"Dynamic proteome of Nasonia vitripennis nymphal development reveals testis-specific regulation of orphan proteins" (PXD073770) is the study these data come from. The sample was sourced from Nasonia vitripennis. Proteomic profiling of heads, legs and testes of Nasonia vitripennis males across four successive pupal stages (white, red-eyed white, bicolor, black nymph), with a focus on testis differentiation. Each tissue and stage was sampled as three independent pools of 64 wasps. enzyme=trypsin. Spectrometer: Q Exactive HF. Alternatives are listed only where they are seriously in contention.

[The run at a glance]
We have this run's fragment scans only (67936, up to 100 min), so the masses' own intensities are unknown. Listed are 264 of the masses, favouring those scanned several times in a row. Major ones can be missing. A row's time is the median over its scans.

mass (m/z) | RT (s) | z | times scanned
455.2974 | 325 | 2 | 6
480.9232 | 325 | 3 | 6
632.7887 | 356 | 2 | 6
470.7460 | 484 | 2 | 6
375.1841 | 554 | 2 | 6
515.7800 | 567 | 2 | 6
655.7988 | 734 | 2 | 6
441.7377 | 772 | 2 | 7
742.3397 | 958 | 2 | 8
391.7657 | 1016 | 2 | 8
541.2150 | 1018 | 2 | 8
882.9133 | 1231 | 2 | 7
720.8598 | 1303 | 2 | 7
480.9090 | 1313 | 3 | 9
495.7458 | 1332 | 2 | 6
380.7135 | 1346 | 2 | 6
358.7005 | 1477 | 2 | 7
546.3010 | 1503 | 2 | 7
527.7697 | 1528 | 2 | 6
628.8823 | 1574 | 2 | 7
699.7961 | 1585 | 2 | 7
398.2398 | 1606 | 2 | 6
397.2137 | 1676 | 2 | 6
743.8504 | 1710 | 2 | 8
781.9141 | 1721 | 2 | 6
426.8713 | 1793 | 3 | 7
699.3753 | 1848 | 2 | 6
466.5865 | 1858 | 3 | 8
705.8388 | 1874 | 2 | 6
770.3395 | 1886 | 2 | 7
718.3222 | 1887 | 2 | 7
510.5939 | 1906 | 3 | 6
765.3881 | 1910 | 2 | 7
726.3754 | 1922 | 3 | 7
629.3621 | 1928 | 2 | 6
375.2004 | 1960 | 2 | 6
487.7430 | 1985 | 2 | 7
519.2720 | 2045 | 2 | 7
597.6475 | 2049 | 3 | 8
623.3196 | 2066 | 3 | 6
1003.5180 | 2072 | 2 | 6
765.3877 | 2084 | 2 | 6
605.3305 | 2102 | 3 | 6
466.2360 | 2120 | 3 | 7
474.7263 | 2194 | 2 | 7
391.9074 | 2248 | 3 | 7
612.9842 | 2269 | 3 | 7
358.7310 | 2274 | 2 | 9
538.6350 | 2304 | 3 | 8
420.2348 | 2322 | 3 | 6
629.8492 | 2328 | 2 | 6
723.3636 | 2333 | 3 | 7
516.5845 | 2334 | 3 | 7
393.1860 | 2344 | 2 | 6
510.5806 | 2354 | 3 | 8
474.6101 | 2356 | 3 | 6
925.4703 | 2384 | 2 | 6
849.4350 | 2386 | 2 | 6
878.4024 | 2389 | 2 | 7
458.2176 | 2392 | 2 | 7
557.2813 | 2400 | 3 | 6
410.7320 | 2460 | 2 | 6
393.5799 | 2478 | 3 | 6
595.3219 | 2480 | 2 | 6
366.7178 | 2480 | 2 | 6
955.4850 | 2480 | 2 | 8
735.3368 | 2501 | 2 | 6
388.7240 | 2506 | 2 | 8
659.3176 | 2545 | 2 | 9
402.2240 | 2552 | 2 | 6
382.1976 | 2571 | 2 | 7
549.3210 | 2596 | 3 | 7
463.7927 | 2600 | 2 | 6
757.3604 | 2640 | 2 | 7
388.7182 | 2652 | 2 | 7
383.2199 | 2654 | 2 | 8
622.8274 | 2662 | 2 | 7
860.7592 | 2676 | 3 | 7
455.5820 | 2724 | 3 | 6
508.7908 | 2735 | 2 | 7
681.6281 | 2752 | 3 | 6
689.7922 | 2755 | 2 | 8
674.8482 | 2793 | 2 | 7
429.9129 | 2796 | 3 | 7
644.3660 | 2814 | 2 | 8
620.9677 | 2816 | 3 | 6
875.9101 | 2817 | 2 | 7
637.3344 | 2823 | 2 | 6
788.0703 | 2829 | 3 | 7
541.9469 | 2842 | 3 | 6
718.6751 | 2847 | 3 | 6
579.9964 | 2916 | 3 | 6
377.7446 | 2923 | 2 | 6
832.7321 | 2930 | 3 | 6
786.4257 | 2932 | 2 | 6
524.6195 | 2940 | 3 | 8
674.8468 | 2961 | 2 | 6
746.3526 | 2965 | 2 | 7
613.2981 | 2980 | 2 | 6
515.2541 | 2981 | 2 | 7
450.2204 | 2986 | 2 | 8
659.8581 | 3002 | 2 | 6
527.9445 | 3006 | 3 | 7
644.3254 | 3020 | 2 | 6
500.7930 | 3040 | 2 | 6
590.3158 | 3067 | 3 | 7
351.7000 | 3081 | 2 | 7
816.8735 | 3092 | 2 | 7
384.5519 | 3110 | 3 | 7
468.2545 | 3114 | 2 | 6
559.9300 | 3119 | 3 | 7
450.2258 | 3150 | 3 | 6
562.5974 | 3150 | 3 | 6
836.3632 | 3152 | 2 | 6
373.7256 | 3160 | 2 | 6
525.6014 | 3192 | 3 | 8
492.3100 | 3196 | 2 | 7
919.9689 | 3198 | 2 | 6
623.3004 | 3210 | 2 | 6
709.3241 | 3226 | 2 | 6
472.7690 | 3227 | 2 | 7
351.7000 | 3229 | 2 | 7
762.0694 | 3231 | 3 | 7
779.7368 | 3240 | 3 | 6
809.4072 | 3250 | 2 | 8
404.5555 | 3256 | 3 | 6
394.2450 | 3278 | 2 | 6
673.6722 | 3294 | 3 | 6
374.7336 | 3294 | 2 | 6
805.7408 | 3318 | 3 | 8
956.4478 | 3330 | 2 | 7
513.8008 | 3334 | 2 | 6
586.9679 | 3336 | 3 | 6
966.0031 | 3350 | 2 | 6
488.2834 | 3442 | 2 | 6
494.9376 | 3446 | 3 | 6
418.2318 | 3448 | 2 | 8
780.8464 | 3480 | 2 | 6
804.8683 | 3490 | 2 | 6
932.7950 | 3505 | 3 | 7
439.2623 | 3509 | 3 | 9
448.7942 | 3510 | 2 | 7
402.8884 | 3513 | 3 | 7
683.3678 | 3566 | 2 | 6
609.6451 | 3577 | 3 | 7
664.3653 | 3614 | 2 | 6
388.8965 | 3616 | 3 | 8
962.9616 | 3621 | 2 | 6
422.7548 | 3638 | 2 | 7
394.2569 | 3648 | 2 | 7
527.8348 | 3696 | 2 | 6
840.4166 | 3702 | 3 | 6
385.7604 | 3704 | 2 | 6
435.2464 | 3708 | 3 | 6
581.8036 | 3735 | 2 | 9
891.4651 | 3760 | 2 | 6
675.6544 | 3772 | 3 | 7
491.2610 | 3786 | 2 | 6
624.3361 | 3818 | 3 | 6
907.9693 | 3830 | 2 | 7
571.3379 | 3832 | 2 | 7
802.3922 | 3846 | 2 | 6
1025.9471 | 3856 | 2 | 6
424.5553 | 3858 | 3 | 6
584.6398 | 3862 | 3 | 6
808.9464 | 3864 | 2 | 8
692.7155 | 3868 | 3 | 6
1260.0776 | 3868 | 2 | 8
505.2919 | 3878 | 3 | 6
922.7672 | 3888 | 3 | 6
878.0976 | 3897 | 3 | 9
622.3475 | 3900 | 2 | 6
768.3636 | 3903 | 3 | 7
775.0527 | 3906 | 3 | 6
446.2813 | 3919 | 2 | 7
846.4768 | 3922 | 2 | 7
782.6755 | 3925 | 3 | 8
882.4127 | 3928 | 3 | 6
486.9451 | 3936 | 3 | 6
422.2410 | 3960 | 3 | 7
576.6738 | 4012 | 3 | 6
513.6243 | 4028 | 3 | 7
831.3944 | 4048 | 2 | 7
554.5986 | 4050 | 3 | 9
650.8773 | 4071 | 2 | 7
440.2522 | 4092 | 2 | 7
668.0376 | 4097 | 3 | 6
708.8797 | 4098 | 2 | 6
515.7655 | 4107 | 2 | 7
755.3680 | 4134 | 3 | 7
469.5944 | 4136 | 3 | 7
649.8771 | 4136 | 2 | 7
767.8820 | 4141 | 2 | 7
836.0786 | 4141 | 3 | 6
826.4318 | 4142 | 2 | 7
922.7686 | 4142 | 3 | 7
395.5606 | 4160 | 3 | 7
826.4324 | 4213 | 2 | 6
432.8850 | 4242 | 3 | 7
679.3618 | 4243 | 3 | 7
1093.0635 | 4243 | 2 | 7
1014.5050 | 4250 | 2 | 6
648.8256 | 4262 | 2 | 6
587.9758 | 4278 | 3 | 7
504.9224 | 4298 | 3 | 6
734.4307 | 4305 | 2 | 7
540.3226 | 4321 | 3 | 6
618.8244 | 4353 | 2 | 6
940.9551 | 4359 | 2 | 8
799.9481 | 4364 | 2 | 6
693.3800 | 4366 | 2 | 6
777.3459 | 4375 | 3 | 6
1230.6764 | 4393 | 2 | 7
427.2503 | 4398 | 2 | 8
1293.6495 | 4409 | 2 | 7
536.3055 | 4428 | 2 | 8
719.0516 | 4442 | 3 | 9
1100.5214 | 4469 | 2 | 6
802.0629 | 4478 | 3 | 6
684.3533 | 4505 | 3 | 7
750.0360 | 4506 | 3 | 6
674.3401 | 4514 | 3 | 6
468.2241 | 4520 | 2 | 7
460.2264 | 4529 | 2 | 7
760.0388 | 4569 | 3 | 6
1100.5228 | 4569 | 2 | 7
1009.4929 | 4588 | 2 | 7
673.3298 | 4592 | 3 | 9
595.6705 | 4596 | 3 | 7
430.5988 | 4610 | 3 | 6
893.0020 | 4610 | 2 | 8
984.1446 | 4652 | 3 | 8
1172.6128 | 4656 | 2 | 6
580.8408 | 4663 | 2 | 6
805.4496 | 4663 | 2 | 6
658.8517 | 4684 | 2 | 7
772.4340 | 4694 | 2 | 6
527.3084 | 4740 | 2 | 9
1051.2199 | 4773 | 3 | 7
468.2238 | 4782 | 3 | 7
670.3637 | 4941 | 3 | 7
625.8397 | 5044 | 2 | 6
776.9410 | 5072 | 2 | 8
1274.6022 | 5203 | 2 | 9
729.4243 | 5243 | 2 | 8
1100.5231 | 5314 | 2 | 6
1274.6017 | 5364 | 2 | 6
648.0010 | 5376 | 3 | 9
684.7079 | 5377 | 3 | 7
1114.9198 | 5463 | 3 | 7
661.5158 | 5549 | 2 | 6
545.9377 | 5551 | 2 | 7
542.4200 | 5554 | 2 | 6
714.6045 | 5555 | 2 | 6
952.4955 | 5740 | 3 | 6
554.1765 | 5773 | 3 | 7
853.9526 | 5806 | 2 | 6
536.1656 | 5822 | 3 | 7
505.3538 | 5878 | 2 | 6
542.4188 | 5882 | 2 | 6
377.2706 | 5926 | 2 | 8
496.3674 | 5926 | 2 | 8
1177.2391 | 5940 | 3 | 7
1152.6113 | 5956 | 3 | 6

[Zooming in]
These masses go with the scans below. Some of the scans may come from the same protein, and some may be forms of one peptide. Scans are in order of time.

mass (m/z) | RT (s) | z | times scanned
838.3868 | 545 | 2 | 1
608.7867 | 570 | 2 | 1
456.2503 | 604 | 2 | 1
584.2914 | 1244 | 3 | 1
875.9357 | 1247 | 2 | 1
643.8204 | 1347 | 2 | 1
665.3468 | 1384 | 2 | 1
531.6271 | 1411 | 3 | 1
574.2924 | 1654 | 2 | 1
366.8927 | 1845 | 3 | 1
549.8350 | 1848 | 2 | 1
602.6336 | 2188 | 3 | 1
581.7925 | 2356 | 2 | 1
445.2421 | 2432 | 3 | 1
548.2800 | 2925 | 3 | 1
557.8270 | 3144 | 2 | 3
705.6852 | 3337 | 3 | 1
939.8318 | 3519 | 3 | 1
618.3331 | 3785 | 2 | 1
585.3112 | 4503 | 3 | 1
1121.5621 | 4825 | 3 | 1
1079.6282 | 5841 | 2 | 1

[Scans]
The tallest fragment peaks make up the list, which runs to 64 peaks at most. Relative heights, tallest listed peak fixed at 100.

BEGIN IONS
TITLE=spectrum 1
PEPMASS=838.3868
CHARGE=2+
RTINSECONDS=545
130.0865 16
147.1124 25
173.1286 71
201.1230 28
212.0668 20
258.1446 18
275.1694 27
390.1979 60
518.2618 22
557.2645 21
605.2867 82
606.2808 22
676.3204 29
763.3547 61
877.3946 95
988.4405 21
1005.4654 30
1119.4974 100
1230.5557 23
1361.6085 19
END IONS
Proposed peptide: SLNNQNQNSASQDQK
Confidence in the match: 99%
What each peak is:
y(10)	1119.4974
y(8)	877.3946
y(5)	605.2867
a(2)	173.1286
y(7)	763.3547
y(3)	390.1979
y(9)	1005.4654
y(6)	676.3204
b(2)	201.1230
y(2)	275.1694
y(1)	147.1124
y(4)	518.2618
b(5)	557.2645
y(9)-NH3	988.4405
y(12)	1361.6085
y(2)-NH3	258.1446
y(1)-NH3	130.0865

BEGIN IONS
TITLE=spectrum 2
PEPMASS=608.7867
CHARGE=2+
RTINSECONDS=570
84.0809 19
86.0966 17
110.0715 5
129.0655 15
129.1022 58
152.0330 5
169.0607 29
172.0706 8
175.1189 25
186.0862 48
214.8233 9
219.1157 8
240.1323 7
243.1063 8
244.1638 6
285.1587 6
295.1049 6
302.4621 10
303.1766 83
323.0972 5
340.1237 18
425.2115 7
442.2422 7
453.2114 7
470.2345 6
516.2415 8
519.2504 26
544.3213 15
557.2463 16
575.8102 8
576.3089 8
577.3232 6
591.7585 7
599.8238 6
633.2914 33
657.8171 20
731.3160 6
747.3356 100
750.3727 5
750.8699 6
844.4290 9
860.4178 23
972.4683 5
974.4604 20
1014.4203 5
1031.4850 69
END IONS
Proposed peptide: GQGNINNTDQR
Confidence in the match: 99%
What each peak is:
y(6)	747.3356
y(2)	303.1766
y(9)	1031.4850
b(2)	186.0862
y(5)	633.2914
b(2)-NH3	169.0607
y(4)	519.2504
y(1)	175.1189
y(7)	860.4178
y(8)	974.4604
b(4)-NH3	340.1237
Imm-L/I	86.0966
b(3)	243.1063
GN internal	172.0706
y(9)++	516.2415
b(5)-NH3	453.2114
a(5)	442.2422
b(5)	470.2345

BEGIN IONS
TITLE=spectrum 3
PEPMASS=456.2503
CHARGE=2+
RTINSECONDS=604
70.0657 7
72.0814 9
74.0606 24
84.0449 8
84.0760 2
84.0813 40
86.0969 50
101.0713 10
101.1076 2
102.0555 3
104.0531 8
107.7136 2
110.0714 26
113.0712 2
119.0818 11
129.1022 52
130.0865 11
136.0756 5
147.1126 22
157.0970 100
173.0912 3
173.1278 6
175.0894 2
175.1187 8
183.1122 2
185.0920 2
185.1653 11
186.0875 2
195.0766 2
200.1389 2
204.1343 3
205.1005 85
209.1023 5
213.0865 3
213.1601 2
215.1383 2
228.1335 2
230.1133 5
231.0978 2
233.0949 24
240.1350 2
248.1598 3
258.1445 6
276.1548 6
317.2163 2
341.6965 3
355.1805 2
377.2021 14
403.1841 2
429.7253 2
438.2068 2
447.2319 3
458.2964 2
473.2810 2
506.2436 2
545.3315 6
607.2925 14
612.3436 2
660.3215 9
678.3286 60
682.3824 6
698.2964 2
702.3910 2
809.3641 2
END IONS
Proposed peptide: TQHSPLTK
Confidence in the match: 98%
What each peak is:
y(1)-H2O	129.1022
Imm-L/I	86.0969
Imm-K-NH3	84.0813
Imm-H	110.0714
a(1)	74.0606
y(1)	147.1126
y(1)-NH3	130.0865
Imm-Q	101.0713
Imm-Q-NH3	84.0449
Imm-P	70.0657
y(6)	682.3824
y(5)	545.3315
b(2)	230.1133
y(2)	248.1598
b(2)-NH3	213.0865
y(6)++	341.6965
y(4)	458.2964
Imm-K	101.1076
Apparently also in the isolation window: TMATETEK/2 at m/z 455.71, with b(2) 233.0949, y(2) 276.1548, y(3) 377.2021, y(4) 506.2436, y(5) 607.2925, y(6) 678.3286, y(7) 809.3641

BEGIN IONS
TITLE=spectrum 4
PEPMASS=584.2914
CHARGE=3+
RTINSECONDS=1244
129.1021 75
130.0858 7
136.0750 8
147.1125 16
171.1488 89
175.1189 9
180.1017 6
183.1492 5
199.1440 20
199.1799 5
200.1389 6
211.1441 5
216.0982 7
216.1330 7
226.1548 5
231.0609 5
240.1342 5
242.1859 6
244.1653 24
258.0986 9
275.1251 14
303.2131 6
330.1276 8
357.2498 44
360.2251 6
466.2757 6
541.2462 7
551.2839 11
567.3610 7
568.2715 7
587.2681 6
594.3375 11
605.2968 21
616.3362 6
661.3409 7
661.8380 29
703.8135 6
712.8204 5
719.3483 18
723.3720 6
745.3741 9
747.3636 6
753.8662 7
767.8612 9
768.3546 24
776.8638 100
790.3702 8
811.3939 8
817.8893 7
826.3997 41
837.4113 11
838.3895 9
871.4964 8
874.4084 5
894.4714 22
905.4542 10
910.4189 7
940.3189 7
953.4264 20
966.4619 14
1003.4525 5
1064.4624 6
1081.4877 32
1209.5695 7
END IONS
Proposed peptide: VVDDLKDENEQYRK
Confidence in the match: 99%
What each peak is:
y(12)++	776.8638
a(2)	171.1488
y(1)-H2O	129.1021
y(13)++	826.3997
y(8)	1081.4877
y(10)++	661.8380
y(12)-NH3++	768.3546
y(9)++	605.2968
b(2)	199.1440
y(11)++	719.3483
y(1)	147.1125
y(7)	966.4619
y(6)	837.4113
y(4)	594.3375
y(12)-H2O++	767.8612
Imm-Y	136.0750
VDD internal	330.1276
y(8)++	541.2462
y(1)-NH3	130.0858
y(13)-NH3++	817.8893
y(9)	1209.5695
y(3)	466.2757
y(5)	723.3720
y(8)-NH3	1064.4624
y(2)	303.2131
LK internal	242.1859
DD internal	231.0609

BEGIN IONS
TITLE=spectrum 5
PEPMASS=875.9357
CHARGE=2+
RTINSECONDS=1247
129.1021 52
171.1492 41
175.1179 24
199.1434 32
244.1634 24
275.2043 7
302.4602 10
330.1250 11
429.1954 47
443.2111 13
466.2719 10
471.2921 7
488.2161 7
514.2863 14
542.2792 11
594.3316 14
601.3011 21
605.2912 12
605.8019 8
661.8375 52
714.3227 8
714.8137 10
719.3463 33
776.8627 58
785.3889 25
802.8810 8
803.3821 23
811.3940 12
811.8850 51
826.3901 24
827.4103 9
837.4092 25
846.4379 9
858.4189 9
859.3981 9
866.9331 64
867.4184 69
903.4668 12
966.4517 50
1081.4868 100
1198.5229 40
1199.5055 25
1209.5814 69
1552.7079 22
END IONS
Same neutral mass as scan 4, in a different charge state and at about the same time. Recurring here: scan 4's y(7), y(8), y(9), y(9)++, y(10)++, y(11)++, y(12)++ and y(13)++.
Proposed peptide: VVDDLKDENEQYRK
Confidence in the match: 99%
What each peak is:
y(8)	1081.4868
y(9)	1209.5814
precursor-NH3++	867.4184
precursor-H2O++	866.9331
y(12)++	776.8627
y(10)++	661.8375
y(1)-H2O	129.1021
y(7)	966.4517
b(4)	429.1954
a(2)	171.1492
y(11)++	719.3463
b(2)	199.1434
b(7)	785.3889
y(6)	837.4092
y(13)++	826.3901
y(12)	1552.7079
a(5)	514.2863
y(4)	594.3316
VDDL internal	443.2111
y(9)++	605.2912
b(5)	542.2792
VDD internal	330.1250
y(3)	466.2719
b(13)++	802.8810

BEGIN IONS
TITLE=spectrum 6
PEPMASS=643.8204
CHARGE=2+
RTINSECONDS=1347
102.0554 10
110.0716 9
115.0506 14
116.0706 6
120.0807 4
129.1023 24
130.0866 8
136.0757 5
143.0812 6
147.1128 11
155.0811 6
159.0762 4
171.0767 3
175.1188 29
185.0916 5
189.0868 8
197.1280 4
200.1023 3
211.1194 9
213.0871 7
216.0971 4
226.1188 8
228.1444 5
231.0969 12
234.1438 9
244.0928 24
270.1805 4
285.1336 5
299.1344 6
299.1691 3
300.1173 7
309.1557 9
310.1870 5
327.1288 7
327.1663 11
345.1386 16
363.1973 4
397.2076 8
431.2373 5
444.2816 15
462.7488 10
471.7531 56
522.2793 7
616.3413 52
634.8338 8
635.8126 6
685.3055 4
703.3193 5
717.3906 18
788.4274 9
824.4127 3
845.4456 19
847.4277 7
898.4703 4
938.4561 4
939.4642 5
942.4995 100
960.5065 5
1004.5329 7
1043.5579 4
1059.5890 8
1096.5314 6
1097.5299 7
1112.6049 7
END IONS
Proposed peptide: GGETPGATPGVSTR
Confidence in the match: 99%
What each peak is:
y(10)	942.4995
y(10)++	471.7531
y(6)	616.3413
y(1)	175.1188
b(3)	244.0928
y(9)	845.4456
y(7)	717.3906
b(4)	345.1386
b(2)	115.0506
ET internal	231.0969
TPGA internal	327.1663
y(10)-H2O++	462.7488
Imm-E	102.0554
y(8)	788.4274
PGA internal	226.1188
ST internal	189.0868
y(11)++	522.2793
b(4)-H2O	327.1288
ET-H2O internal	213.0871
PG internal	155.0811
y(3)	363.1973
a(3)	216.0971
y(11)	1043.5579
ST-H2O internal	171.0767

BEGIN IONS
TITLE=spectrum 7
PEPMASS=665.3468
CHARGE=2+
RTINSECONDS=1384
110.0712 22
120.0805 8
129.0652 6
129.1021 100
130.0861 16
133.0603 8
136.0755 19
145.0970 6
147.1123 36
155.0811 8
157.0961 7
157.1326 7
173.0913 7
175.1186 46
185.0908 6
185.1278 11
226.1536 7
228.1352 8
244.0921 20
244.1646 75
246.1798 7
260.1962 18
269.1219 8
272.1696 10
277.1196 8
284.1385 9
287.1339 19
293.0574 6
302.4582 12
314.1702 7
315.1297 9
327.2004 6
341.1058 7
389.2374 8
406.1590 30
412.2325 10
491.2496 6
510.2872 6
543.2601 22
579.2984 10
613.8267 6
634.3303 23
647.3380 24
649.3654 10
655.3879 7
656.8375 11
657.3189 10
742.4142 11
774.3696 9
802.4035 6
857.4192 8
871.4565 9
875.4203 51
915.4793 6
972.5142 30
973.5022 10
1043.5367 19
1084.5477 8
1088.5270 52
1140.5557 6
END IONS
Proposed peptide: ATNATESPWKPK
Confidence in the match: 99%
What each peak is:
y(1)-H2O	129.1021
y(2)	244.1646
y(1)	147.1123
y(8)	972.5142
b(3)	287.1339
y(9)	1043.5367
y(1)-NH3	130.0861
y(6)	742.4142
y(10)++	579.2984
PWK internal	412.2325
y(7)	871.4565
b(3)-H2O	269.1219
b(2)-H2O	155.0811
y(2)-H2O	226.1536
y(5)	655.3879
b(2)	173.0913
y(10)-NH3	1140.5557
a(2)	145.0970

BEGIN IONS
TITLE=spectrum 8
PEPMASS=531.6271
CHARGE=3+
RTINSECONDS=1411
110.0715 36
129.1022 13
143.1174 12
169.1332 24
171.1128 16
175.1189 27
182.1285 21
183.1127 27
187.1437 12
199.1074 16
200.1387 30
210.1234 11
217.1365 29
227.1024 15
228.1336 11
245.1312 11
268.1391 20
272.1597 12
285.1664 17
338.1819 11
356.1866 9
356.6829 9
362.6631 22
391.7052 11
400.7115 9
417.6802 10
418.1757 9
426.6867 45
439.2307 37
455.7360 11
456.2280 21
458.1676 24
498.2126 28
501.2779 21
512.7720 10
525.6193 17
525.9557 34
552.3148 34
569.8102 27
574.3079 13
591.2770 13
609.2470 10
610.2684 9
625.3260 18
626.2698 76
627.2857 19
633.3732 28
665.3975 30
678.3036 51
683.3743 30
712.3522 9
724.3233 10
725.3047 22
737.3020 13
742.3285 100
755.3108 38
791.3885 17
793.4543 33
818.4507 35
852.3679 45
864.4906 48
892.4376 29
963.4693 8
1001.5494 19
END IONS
Proposed peptide: QVVQHHAQLIYTR
Confidence in the match: 98%
What each peak is:
y(7)	864.4906
y(3)	439.2307
Imm-H	110.0715
y(4)	552.3148
precursor-NH3+++	525.9557
y(6)	793.4543
y(5)	665.3975
a(2)	200.1387
y(11)++	683.3743
y(1)	175.1189
y(9)++	569.8102
y(8)++	501.2779
b(8)-NH3++	456.2280
y(8)	1001.5494
y(10)-NH3++	625.3260
precursor-H2O+++	525.6193
b(5)-H2O	574.3079
b(8)-H2O++	455.7360
b(2)-H2O	210.1234
b(2)	228.1336
b(7)-H2O++	391.7052
b(9)-NH3++	512.7720
b(6)-NH3++	356.6829
b(6)-H2O++	356.1866
b(6)-NH3	712.3522
b(7)++	400.7115
Apparently also in the isolation window: QRPGMGDPEQC[+57.0215]YR/3 at m/z 531.90, with b(2) 285.1664, y(2) 338.1819, y(3) 498.2126, y(4) 626.2698, b(7) 742.3285, y(5) 755.3108, y(6) 852.3679

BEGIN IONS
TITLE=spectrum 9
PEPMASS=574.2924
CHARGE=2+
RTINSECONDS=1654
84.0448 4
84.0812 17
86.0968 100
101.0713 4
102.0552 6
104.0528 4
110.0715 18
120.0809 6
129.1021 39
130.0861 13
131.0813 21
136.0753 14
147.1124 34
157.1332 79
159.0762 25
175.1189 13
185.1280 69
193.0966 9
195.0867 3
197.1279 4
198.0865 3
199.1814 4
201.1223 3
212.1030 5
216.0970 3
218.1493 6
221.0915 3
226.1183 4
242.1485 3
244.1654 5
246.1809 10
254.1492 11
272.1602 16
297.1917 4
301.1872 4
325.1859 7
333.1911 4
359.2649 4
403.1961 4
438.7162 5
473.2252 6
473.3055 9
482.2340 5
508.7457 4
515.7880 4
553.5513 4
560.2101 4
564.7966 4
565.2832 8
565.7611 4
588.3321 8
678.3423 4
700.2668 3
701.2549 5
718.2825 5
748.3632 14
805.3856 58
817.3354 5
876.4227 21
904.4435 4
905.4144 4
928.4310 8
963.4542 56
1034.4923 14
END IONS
Proposed peptide: LASAGC[+57.0215]DNIVK
Confidence in the match: 99%
What each peak is:
Imm-L/I	86.0968
a(2)	157.1332
b(2)	185.1280
y(7)	805.3856
y(9)	963.4542
y(1)-H2O	129.1021
y(1)	147.1124
AS internal	159.0762
y(8)	876.4227
AS-CO internal	131.0813
Imm-K-NH3	84.0812
b(3)	272.1602
y(10)	1034.4923
y(6)	748.3632
y(1)-NH3	130.0861
b(3)-H2O	254.1492
y(2)	246.1809
y(4)	473.3055
precursor-H2O++	565.2832
y(5)	588.3321
b(4)-H2O	325.1859
y(9)-H2O++	473.2252
a(3)	244.1654
y(8)++	438.7162
y(9)++	482.2340
y(10)-H2O++	508.7457
y(7)++	403.1961
y(3)	359.2649
SAG-H2O internal	198.0865
SAG internal	216.0970

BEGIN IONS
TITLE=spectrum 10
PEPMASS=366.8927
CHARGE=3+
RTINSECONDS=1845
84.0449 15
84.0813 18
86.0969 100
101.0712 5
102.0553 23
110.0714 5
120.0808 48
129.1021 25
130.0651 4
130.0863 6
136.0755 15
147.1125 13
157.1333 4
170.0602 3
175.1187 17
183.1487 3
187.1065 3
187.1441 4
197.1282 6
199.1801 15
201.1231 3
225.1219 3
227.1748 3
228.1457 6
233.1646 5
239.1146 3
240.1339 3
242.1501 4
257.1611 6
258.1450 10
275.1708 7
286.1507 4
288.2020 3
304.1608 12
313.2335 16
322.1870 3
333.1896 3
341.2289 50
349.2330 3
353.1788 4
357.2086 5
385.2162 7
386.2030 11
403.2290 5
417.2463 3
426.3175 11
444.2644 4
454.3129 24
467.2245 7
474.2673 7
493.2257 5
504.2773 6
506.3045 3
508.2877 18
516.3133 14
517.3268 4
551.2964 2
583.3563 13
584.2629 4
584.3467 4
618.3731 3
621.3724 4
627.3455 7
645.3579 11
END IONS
Proposed peptide: RALIELQQK
Confidence in the match: 99%
What each peak is:
Imm-L/I	86.0969
b(3)	341.2289
y(1)-H2O	129.1021
b(4)	454.3129
Imm-E	102.0553
Imm-K-NH3	84.0813
a(3)	313.2335
LI-CO internal	199.1801
Imm-E-H2O	84.0449
y(4)	516.3133
b(5)	583.3563
y(1)	147.1125
a(4)	426.3175
y(3)-NH3	386.2030
y(5)	645.3579
y(2)-NH3	258.1450
y(5)-H2O	627.3455
y(2)	275.1708
y(3)-H2O	385.2162
y(1)-NH3	130.0863
b(2)	228.1457
y(2)-H2O	257.1611
y(3)	403.2290
Imm-Q	101.0712
LQ internal	242.1501
LI internal	227.1748

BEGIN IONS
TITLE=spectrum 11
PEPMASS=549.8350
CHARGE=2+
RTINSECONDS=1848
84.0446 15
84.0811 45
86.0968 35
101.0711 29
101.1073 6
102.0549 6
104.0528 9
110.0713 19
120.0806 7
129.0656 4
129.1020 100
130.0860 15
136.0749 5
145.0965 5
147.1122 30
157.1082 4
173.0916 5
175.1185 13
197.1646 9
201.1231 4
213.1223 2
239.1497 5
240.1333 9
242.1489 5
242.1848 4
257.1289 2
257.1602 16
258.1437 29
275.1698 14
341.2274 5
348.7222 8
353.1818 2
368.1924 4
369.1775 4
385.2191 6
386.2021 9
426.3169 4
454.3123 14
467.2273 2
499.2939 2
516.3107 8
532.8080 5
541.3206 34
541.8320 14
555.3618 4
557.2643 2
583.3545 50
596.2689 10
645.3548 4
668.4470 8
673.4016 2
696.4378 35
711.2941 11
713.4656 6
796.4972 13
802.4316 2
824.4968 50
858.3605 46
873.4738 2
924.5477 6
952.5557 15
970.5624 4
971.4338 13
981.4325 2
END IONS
Same neutral mass as scan 10, at another charge and at about the same time. Recurring here: scan 10's b(3), b(4), b(5), y(1), y(2), y(4) and y(5).
Proposed peptide: RALIELQQK
Confidence in the match: 99%
What each peak is:
y(1)-H2O	129.1020
b(5)	583.3545
b(7)	824.4968
Imm-K-NH3	84.0811
b(6)	696.4378
Imm-L/I	86.0968
precursor-NH3++	541.3206
y(1)	147.1122
Imm-Q	101.0711
y(2)-NH3	258.1437
y(2)-H2O	257.1602
b(8)	952.5557
y(1)-NH3	130.0860
Imm-E-H2O	84.0446
y(2)	275.1698
b(4)	454.3123
a(7)	796.4972
y(3)-NH3	386.2021
b(6)++	348.7222
a(6)	668.4470
y(4)	516.3107
y(8)-H2O	924.5477
Imm-K	101.1073
Imm-E	102.0549
y(3)-H2O	385.2191
LQ internal	242.1489
b(3)	341.2274
a(5)	555.3618
a(4)	426.3169
y(5)	645.3548

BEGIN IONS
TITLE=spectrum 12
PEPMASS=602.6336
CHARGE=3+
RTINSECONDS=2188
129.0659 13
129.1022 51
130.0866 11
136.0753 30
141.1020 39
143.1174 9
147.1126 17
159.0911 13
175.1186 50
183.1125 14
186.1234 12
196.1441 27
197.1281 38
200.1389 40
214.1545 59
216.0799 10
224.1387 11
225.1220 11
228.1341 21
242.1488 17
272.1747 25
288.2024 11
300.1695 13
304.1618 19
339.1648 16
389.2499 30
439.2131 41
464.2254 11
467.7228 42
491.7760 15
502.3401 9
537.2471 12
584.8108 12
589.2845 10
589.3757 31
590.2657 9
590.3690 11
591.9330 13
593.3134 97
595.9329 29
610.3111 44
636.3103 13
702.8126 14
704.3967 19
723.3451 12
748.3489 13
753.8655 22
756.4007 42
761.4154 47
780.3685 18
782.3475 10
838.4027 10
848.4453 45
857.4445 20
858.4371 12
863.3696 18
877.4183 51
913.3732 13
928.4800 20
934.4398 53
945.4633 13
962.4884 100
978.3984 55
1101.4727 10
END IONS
Proposed peptide: IWDATPGHATPGATTPGR
Confidence in the match: 90%
What each peak is:
y(1)	175.1186
y(13)++	610.3111
y(8)	756.4007
a(2)	272.1747
y(16)++	753.8655
y(9)	857.4445
y(10)	928.4800
Imm-W	159.0911
b(2)	300.1695
b(7)-H2O	723.3451
Apparently also in the isolation window: QINSGDSITIR/2 at m/z 602.32, with b(2) 242.1488, y(2) 288.2024, y(3) 389.2499, y(7) 761.4154, y(8) 848.4453, y(9) 962.4884

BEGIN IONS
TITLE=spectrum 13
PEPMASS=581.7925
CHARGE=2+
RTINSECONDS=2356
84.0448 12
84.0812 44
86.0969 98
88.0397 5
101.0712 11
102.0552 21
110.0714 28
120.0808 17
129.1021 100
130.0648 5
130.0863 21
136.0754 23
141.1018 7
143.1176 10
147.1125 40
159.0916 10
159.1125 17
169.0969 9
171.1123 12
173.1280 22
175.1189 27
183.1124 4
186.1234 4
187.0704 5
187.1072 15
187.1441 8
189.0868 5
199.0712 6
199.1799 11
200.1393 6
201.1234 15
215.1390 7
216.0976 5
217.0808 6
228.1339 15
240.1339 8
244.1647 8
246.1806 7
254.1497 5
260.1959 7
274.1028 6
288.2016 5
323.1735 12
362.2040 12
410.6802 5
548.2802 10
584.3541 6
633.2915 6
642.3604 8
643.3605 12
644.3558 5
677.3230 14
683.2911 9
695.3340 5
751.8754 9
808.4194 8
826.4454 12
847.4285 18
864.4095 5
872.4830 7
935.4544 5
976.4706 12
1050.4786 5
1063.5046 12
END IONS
Proposed peptide: VSEGIEWSQK
Confidence in the match: 99%
What each peak is:
y(1)-H2O	129.1021
Imm-L/I	86.0969
Imm-K-NH3	84.0812
y(1)	147.1125
Imm-E	102.0552
y(1)-NH3	130.0863
y(7)	847.4285
a(2)	159.1125
b(2)	187.1072
y(5)	677.3230
y(9)	1063.5046
y(3)	362.2040
y(8)	976.4706
Imm-E-H2O	84.0448
Imm-Q	101.0712
y(4)	548.2802
Imm-W	159.0916
b(2)-H2O	169.0969
SEG internal	274.1028

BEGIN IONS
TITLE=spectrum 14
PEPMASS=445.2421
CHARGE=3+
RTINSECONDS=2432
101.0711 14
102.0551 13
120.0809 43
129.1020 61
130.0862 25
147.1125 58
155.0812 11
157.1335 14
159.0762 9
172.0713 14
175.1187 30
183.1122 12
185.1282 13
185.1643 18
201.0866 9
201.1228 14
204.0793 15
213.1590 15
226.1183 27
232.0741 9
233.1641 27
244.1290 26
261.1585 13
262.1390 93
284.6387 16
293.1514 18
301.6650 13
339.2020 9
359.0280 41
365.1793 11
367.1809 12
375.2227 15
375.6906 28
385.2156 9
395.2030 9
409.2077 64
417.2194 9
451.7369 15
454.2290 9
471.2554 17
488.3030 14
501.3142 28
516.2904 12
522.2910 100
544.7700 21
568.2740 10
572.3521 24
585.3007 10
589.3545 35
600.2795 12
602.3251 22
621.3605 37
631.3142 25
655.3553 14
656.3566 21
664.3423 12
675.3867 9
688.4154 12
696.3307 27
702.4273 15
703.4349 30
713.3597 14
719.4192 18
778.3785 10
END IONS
Proposed peptide: DKLNNQVLFDK
Confidence in the match: 99%
What each peak is:
y(4)	522.2910
y(2)	262.1390
y(3)	409.2077
y(1)-H2O	129.1020
y(1)	147.1125
Imm-F	120.0809
y(5)	621.3605
b(2)-H2O	226.1183
b(6)-NH3	696.3307
b(2)	244.1290
y(1)-NH3	130.0862
VL-CO internal	185.1643
b(5)++	293.1514
b(4)	471.2554
b(5)-NH3++	284.6387
VL internal	213.1590
b(6)	713.3597
Imm-Q	101.0711
b(5)-NH3	568.2740
b(5)	585.3007
b(4)-NH3	454.2290
b(3)-H2O	339.2020
Apparently also in the isolation window: LFDVGGQR/2 at m/z 446.24, with y(1) 175.1187, b(2) 261.1585, y(4) 417.2194, y(5) 516.2904, y(6) 631.3142, y(7) 778.3785

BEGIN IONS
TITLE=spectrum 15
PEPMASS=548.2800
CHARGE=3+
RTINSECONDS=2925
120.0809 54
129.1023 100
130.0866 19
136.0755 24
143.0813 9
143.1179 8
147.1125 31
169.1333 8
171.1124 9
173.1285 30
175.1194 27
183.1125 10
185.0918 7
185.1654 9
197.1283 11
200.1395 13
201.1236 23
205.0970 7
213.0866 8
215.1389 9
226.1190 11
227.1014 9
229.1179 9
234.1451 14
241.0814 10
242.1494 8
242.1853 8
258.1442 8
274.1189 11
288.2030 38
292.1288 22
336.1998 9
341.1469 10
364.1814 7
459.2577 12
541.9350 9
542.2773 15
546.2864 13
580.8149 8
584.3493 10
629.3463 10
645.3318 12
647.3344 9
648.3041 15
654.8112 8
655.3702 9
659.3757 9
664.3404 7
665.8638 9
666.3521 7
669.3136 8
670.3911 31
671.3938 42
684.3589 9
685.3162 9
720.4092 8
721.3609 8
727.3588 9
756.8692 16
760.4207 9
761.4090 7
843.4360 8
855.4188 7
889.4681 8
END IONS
Proposed peptide: QEQGGEVEAAIKDIR
Confidence in the match: 60%
What each peak is:
y(2)	288.2030
y(1)	175.1194
precursor-H2O+++	542.2773
y(12)++	629.3463
b(2)-NH3	241.0814
y(13)-H2O++	684.3589
b(13)-H2O++	669.3136

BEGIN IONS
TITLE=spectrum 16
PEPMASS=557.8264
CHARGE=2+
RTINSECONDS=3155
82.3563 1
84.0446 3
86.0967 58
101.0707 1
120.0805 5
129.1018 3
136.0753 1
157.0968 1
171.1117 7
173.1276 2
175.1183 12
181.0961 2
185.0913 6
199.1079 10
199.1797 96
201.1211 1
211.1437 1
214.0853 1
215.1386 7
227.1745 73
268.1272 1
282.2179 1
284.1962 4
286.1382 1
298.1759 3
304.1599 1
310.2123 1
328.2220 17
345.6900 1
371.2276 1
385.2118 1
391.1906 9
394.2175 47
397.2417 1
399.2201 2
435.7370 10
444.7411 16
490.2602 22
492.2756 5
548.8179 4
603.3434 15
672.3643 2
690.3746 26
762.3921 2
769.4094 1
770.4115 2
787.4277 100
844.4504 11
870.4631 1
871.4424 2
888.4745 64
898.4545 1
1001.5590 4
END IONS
Proposed peptide: LITPSIVSER
Confidence in the match: 99%
What each peak is:
y(7)	787.4277
a(2)	199.1797
b(2)	227.1745
y(8)	888.4745
Imm-L/I	86.0967
y(7)++	394.2175
y(6)	690.3746
y(4)	490.2602
b(3)	328.2220
y(8)++	444.7411
y(5)	603.3434
y(1)	175.1183
TP internal	199.1079
y(8)-H2O++	435.7370
y(3)	391.1906
IT internal	215.1386
TP-CO internal	171.1117
PS internal	185.0913
y(9)-H2O++	492.2756
y(9)	1001.5590
precursor-H2O++	548.8179
PSI internal	298.1759
Imm-E-H2O	84.0446
ITPS internal	399.2201
TP-H2O internal	181.0961
y(6)-H2O	672.3643
y(8)-NH3	871.4424
SI-CO internal	173.1276
SI internal	201.1211
PS-CO internal	157.0968
y(7)-H2O++	385.2118
TPS-H2O internal	268.1272
y(8)-H2O	870.4631
PSIV internal	397.2417
TPS internal	286.1382
y(6)++	345.6900
b(3)-H2O	310.2123
y(2)	304.1599

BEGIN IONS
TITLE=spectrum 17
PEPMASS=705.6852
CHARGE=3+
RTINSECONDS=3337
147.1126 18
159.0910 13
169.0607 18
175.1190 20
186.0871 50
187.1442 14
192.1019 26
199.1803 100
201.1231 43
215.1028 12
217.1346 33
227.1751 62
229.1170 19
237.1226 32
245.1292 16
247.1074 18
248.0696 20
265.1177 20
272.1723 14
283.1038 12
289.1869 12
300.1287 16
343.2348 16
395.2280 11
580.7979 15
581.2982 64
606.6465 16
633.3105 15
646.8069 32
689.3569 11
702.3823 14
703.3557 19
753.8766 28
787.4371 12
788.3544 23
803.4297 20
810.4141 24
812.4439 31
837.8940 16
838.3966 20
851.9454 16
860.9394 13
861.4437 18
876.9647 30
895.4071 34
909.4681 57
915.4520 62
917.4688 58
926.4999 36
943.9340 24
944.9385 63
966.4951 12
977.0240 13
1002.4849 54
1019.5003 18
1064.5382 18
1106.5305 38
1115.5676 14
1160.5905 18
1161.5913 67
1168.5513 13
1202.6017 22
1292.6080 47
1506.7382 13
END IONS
Proposed peptide: LLVDVDEESLSPEEQKER
Confidence in the match: 99%
What each peak is:
a(2)	199.1803
y(16)++	944.9385
y(7)	915.4520
b(2)	227.1751
y(8)	1002.4849
y(15)++	895.4071
y(13)++	788.3544
y(10)	1202.6017
y(1)	175.1190
y(14)++ isotope	838.3966
y(14)++	837.8940
y(9)	1115.5676
y(5)	689.3569

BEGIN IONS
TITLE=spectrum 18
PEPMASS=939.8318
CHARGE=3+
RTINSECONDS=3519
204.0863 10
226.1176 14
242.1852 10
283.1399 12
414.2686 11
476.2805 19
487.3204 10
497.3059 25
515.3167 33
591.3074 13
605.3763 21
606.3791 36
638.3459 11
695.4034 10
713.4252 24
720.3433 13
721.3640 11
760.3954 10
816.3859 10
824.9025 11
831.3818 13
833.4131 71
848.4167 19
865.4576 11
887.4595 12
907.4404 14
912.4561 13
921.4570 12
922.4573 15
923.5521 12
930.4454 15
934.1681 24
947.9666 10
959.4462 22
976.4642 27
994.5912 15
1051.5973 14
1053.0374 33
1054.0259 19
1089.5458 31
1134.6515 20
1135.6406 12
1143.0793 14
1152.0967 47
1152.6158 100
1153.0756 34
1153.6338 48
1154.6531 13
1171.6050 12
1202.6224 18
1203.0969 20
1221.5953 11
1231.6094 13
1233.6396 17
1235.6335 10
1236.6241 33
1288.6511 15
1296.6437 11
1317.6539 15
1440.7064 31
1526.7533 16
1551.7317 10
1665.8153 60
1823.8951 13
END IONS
Proposed peptide: KLTATPTPIAGTPQGFFIQQEDKNSK
Confidence in the match: 99%
What each peak is:
y(14)++	833.4131
y(14)	1665.8153
y(21)++	1152.0967
b(5)	515.3167
y(10)	1236.6241
y(19)++	1053.0374
y(12)	1440.7064
y(9)	1089.5458
y(8)	976.4642
b(5)-H2O	497.3059
b(7)	713.4252
precursor-NH3+++	934.1681
y(8)-NH3	959.4462
b(12)-H2O	1134.6515
y(4)	476.2805
y(7)	848.4167
y(22)++	1202.6224
b(10)	994.5912
y(24)++	1288.6511
PQ internal	226.1176
b(11)	1051.5973
y(21)-H2O++	1143.0793
y(16)++	912.4561
y(16)	1823.8951
y(7)-NH3	831.3818
y(5)	591.3074
y(6)	720.3433
PQG internal	283.1399
b(9)	923.5521
b(22)++	1171.6050
b(12)-NH3	1135.6406
y(14)-NH3++	824.9025
b(4)	414.2686
b(23)++	1235.6335
b(7)-H2O	695.4034
y(17)++	947.9666
b(2)	242.1852
y(13)-NH3	1551.7317
a(5)	487.3204

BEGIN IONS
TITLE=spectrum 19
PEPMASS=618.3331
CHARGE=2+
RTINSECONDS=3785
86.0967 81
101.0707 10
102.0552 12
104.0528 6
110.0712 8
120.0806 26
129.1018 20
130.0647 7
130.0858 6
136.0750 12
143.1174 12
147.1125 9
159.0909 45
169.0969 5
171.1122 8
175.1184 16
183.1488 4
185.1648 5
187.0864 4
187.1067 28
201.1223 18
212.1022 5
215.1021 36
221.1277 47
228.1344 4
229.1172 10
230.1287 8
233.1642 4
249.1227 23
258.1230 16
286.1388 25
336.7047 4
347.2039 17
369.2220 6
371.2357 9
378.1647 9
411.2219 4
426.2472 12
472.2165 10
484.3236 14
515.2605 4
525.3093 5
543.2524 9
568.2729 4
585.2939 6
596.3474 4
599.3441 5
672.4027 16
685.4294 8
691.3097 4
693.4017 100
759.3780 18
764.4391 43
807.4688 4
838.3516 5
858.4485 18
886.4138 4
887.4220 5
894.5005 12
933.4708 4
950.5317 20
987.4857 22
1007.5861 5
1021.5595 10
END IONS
Proposed peptide: DVAWAPAVGPPR
Confidence in the match: 99%
What each peak is:
y(7)	693.4017
Imm-W	159.0909
y(8)	764.4391
b(2)	215.1021
a(2)	187.1067
b(3)	286.1388
y(9)	950.5317
y(7)++	347.2039
AW internal	258.1230
y(1)	175.1184
VA-CO internal	143.1174
y(4)	426.2472
y(10)	1021.5595
b(4)	472.2165
b(5)	543.2524
VA internal	171.1122
AW-CO internal	230.1287
y(3)	369.2220
y(5)	525.3093
AP internal	169.0969
a(5)	515.2605
y(6)	596.3474
AVG internal	228.1344

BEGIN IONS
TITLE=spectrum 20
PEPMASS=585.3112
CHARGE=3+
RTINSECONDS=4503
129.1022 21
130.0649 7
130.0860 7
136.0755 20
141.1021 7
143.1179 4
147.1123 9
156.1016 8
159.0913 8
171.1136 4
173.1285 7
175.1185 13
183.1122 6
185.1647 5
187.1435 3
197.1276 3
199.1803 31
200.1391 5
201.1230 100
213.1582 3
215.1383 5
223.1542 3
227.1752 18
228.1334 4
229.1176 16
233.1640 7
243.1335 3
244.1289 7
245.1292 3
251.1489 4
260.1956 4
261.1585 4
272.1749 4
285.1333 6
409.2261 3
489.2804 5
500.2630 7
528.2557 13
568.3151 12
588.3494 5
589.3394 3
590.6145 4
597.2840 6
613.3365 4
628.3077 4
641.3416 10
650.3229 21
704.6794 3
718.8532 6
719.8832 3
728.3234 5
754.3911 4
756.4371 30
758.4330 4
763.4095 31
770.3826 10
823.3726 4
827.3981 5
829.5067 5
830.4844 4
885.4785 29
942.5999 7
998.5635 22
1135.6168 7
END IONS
Proposed peptide: DISGVFHIEPAVNSIR
Confidence in the match: 99%
What each peak is:
a(2)	201.1230
y(14)++	763.4095
y(7)	756.4371
y(8)	885.4785
y(9)	998.5635
b(2)	229.1176
y(1)	175.1185
y(10)++	568.3151
y(10)	1135.6168
SGV internal	244.1289
FH internal	285.1333
IE-CO internal	215.1383
y(5)	588.3494
y(4)	489.2804
AV-CO internal	143.1179
HI internal	251.1489
AV internal	171.1136
HI-CO internal	223.1542
y(13)++	719.8832
IE internal	243.1335

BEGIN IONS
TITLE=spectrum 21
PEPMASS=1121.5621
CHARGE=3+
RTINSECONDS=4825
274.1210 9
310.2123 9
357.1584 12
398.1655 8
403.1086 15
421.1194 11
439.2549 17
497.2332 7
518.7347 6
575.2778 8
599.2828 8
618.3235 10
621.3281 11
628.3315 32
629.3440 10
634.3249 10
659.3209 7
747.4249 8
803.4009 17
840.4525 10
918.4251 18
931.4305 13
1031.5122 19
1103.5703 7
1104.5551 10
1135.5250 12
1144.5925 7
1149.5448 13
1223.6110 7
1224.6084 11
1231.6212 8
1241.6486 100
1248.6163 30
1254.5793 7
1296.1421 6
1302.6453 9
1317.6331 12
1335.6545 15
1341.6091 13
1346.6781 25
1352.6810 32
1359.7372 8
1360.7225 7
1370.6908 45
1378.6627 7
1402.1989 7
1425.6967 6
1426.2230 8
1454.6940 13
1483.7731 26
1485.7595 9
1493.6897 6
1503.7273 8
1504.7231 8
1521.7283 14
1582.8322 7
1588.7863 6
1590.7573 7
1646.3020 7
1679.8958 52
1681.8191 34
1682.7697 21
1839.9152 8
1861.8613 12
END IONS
Proposed peptide: IPNAHTIGC[+57.0215]NAVSWC[+57.0215]PVIEPILDNASQQQK with an M+2 precursor
Confidence in the match: 99%
What each peak is:
y(11)	1241.6486
y(15)	1679.8958
y(12)	1370.6908
y(12)-H2O	1352.6810
b(12)	1248.6163
y(13)	1483.7731
y(9)	1031.5122
y(8)	918.4251
PVIE internal	439.2549
y(7)	803.4009
b(13)	1335.6545
b(14)	1521.7283
b(11)	1149.5448
C[+57.0215]PV internal	357.1584
b(13)-H2O	1317.6331
y(11)++	621.3281
b(6)	634.3249
y(5)	618.3235
y(15)++	840.4525
PVI internal	310.2123
SW internal	274.1210
b(11)++	575.2778
b(14)-H2O isotope	1504.7231
y(16)	1839.9152
b(14)-H2O	1503.7273
b(13)-H2O++	659.3209
y(10)	1144.5925
y(14)	1582.8322

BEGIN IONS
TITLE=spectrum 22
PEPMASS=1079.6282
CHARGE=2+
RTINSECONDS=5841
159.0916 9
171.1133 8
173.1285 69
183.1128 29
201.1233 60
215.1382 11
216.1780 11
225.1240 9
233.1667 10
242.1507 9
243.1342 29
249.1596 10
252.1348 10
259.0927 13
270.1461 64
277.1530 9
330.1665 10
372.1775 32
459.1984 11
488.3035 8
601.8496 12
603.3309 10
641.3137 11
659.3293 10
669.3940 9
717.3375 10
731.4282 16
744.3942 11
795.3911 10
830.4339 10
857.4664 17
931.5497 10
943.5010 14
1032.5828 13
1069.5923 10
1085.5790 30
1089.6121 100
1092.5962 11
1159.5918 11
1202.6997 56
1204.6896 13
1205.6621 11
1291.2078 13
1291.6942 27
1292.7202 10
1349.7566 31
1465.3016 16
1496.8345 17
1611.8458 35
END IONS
Proposed peptide: none found

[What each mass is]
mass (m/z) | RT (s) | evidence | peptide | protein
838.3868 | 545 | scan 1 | SLNNQNQNSASQDQK | UHRF1-binding protein 1-like (A0A7M7M1Y3)
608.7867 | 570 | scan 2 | GQGNINNTDQR | Protein SEC13 homolog (A0A7M7G1W8)
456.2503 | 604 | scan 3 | TQHSPLTK | UHRF1-binding protein 1-like (A0A7M7M1Y3)
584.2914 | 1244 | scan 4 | VVDDLKDENEQYRK | TOG domain-containing protein (A0A7M7G3K5)
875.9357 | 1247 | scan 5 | VVDDLKDENEQYRK | TOG domain-containing protein (A0A7M7G3K5)
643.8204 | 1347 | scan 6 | GGETPGATPGVSTR | TOG domain-containing protein (A0A7M7G3K5)
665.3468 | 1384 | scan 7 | ATNATESPWKPK | Tetratricopeptide repeat protein 7 N-terminal domain-containing protein (A0A7M7H681)
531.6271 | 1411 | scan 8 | QVVQHHAQLIYTR | 40S ribosomal protein S25 (A0A7M7LIR7)
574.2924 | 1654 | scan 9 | LASAGC[+57.0215]DNIVK | Protein SEC13 homolog (A0A7M7G1W8)
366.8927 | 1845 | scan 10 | RALIELQQK | 40S ribosomal protein S25 (A0A7M7LIR7)
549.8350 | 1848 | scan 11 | RALIELQQK | 40S ribosomal protein S25 (A0A7M7LIR7)
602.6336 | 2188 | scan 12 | IWDATPGHATPGATTPGR | TOG domain-containing protein (A0A7M7G3K5)
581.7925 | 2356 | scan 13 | VSEGIEWSQK | Tetratricopeptide repeat protein 7 N-terminal domain-containing protein (A0A7M7H681)
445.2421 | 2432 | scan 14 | DKLNNQVLFDK | 40S ribosomal protein S25 (A0A7M7LIR7)
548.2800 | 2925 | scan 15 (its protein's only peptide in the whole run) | QEQGGEVEAAIKDIR (uncertain) | Protein lin-10 (A0A7M7PXZ7), if the peptide is right (rests on one peptide)
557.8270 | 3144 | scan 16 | LITPSIVSER | 40S ribosomal protein S25 (A0A7M7LIR7)
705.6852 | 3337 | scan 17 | LLVDVDEESLSPEEQKER | TOG domain-containing protein (A0A7M7G3K5)
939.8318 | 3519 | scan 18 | KLTATPTPIAGTPQGFFIQQEDKNSK | TOG domain-containing protein (A0A7M7G3K5)
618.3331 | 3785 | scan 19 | DVAWAPAVGPPR | Protein SEC13 homolog (A0A7M7G1W8)
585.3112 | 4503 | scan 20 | DISGVFHIEPAVNSIR | UHRF1-binding protein 1-like (A0A7M7M1Y3)
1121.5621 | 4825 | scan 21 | IPNAHTIGC[+57.0215]NAVSWC[+57.0215]PVIEPILDNASQQQK with an M+2 precursor | Protein SEC13 homolog (A0A7M7G1W8)
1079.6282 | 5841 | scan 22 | unknown | -

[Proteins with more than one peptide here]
- Scans 1, 3 and 20: 3 peptides of UHRF1-binding protein 1-like (A0A7M7M1Y3). These scans cover residues 403-410, 428-442 and 1279-1294 of its 1417 residues.
- Scans 2, 9, 19 and 21: 4 peptides of Protein SEC13 homolog (100115052, A0A7M7G1W8). These scans cover residues 143-172, 178-188, 212-223 and 299-309 of its 311 residues.
- Scans 4, 5, 6, 12, 17 and 18: 5 peptides of TOG domain-containing protein (100118884, A0A7M7G3K5). These scans cover residues 242-273, 441-466, 490-507 and 865-878 of its 1316 residues.
- Scans 7 and 13: 2 peptides of Tetratricopeptide repeat protein 7 N-terminal domain-containing protein (A0A7M7H681). These scans cover residues 303-314 and 451-460 of its 845 residues.
- Scans 8, 10, 11, 14 and 16: 4 peptides of 40S ribosomal protein S25 (100116025, A0A7M7LIR7). These scans cover residues 41-51, 66-75, 85-93 and 98-110 of its 119 residues.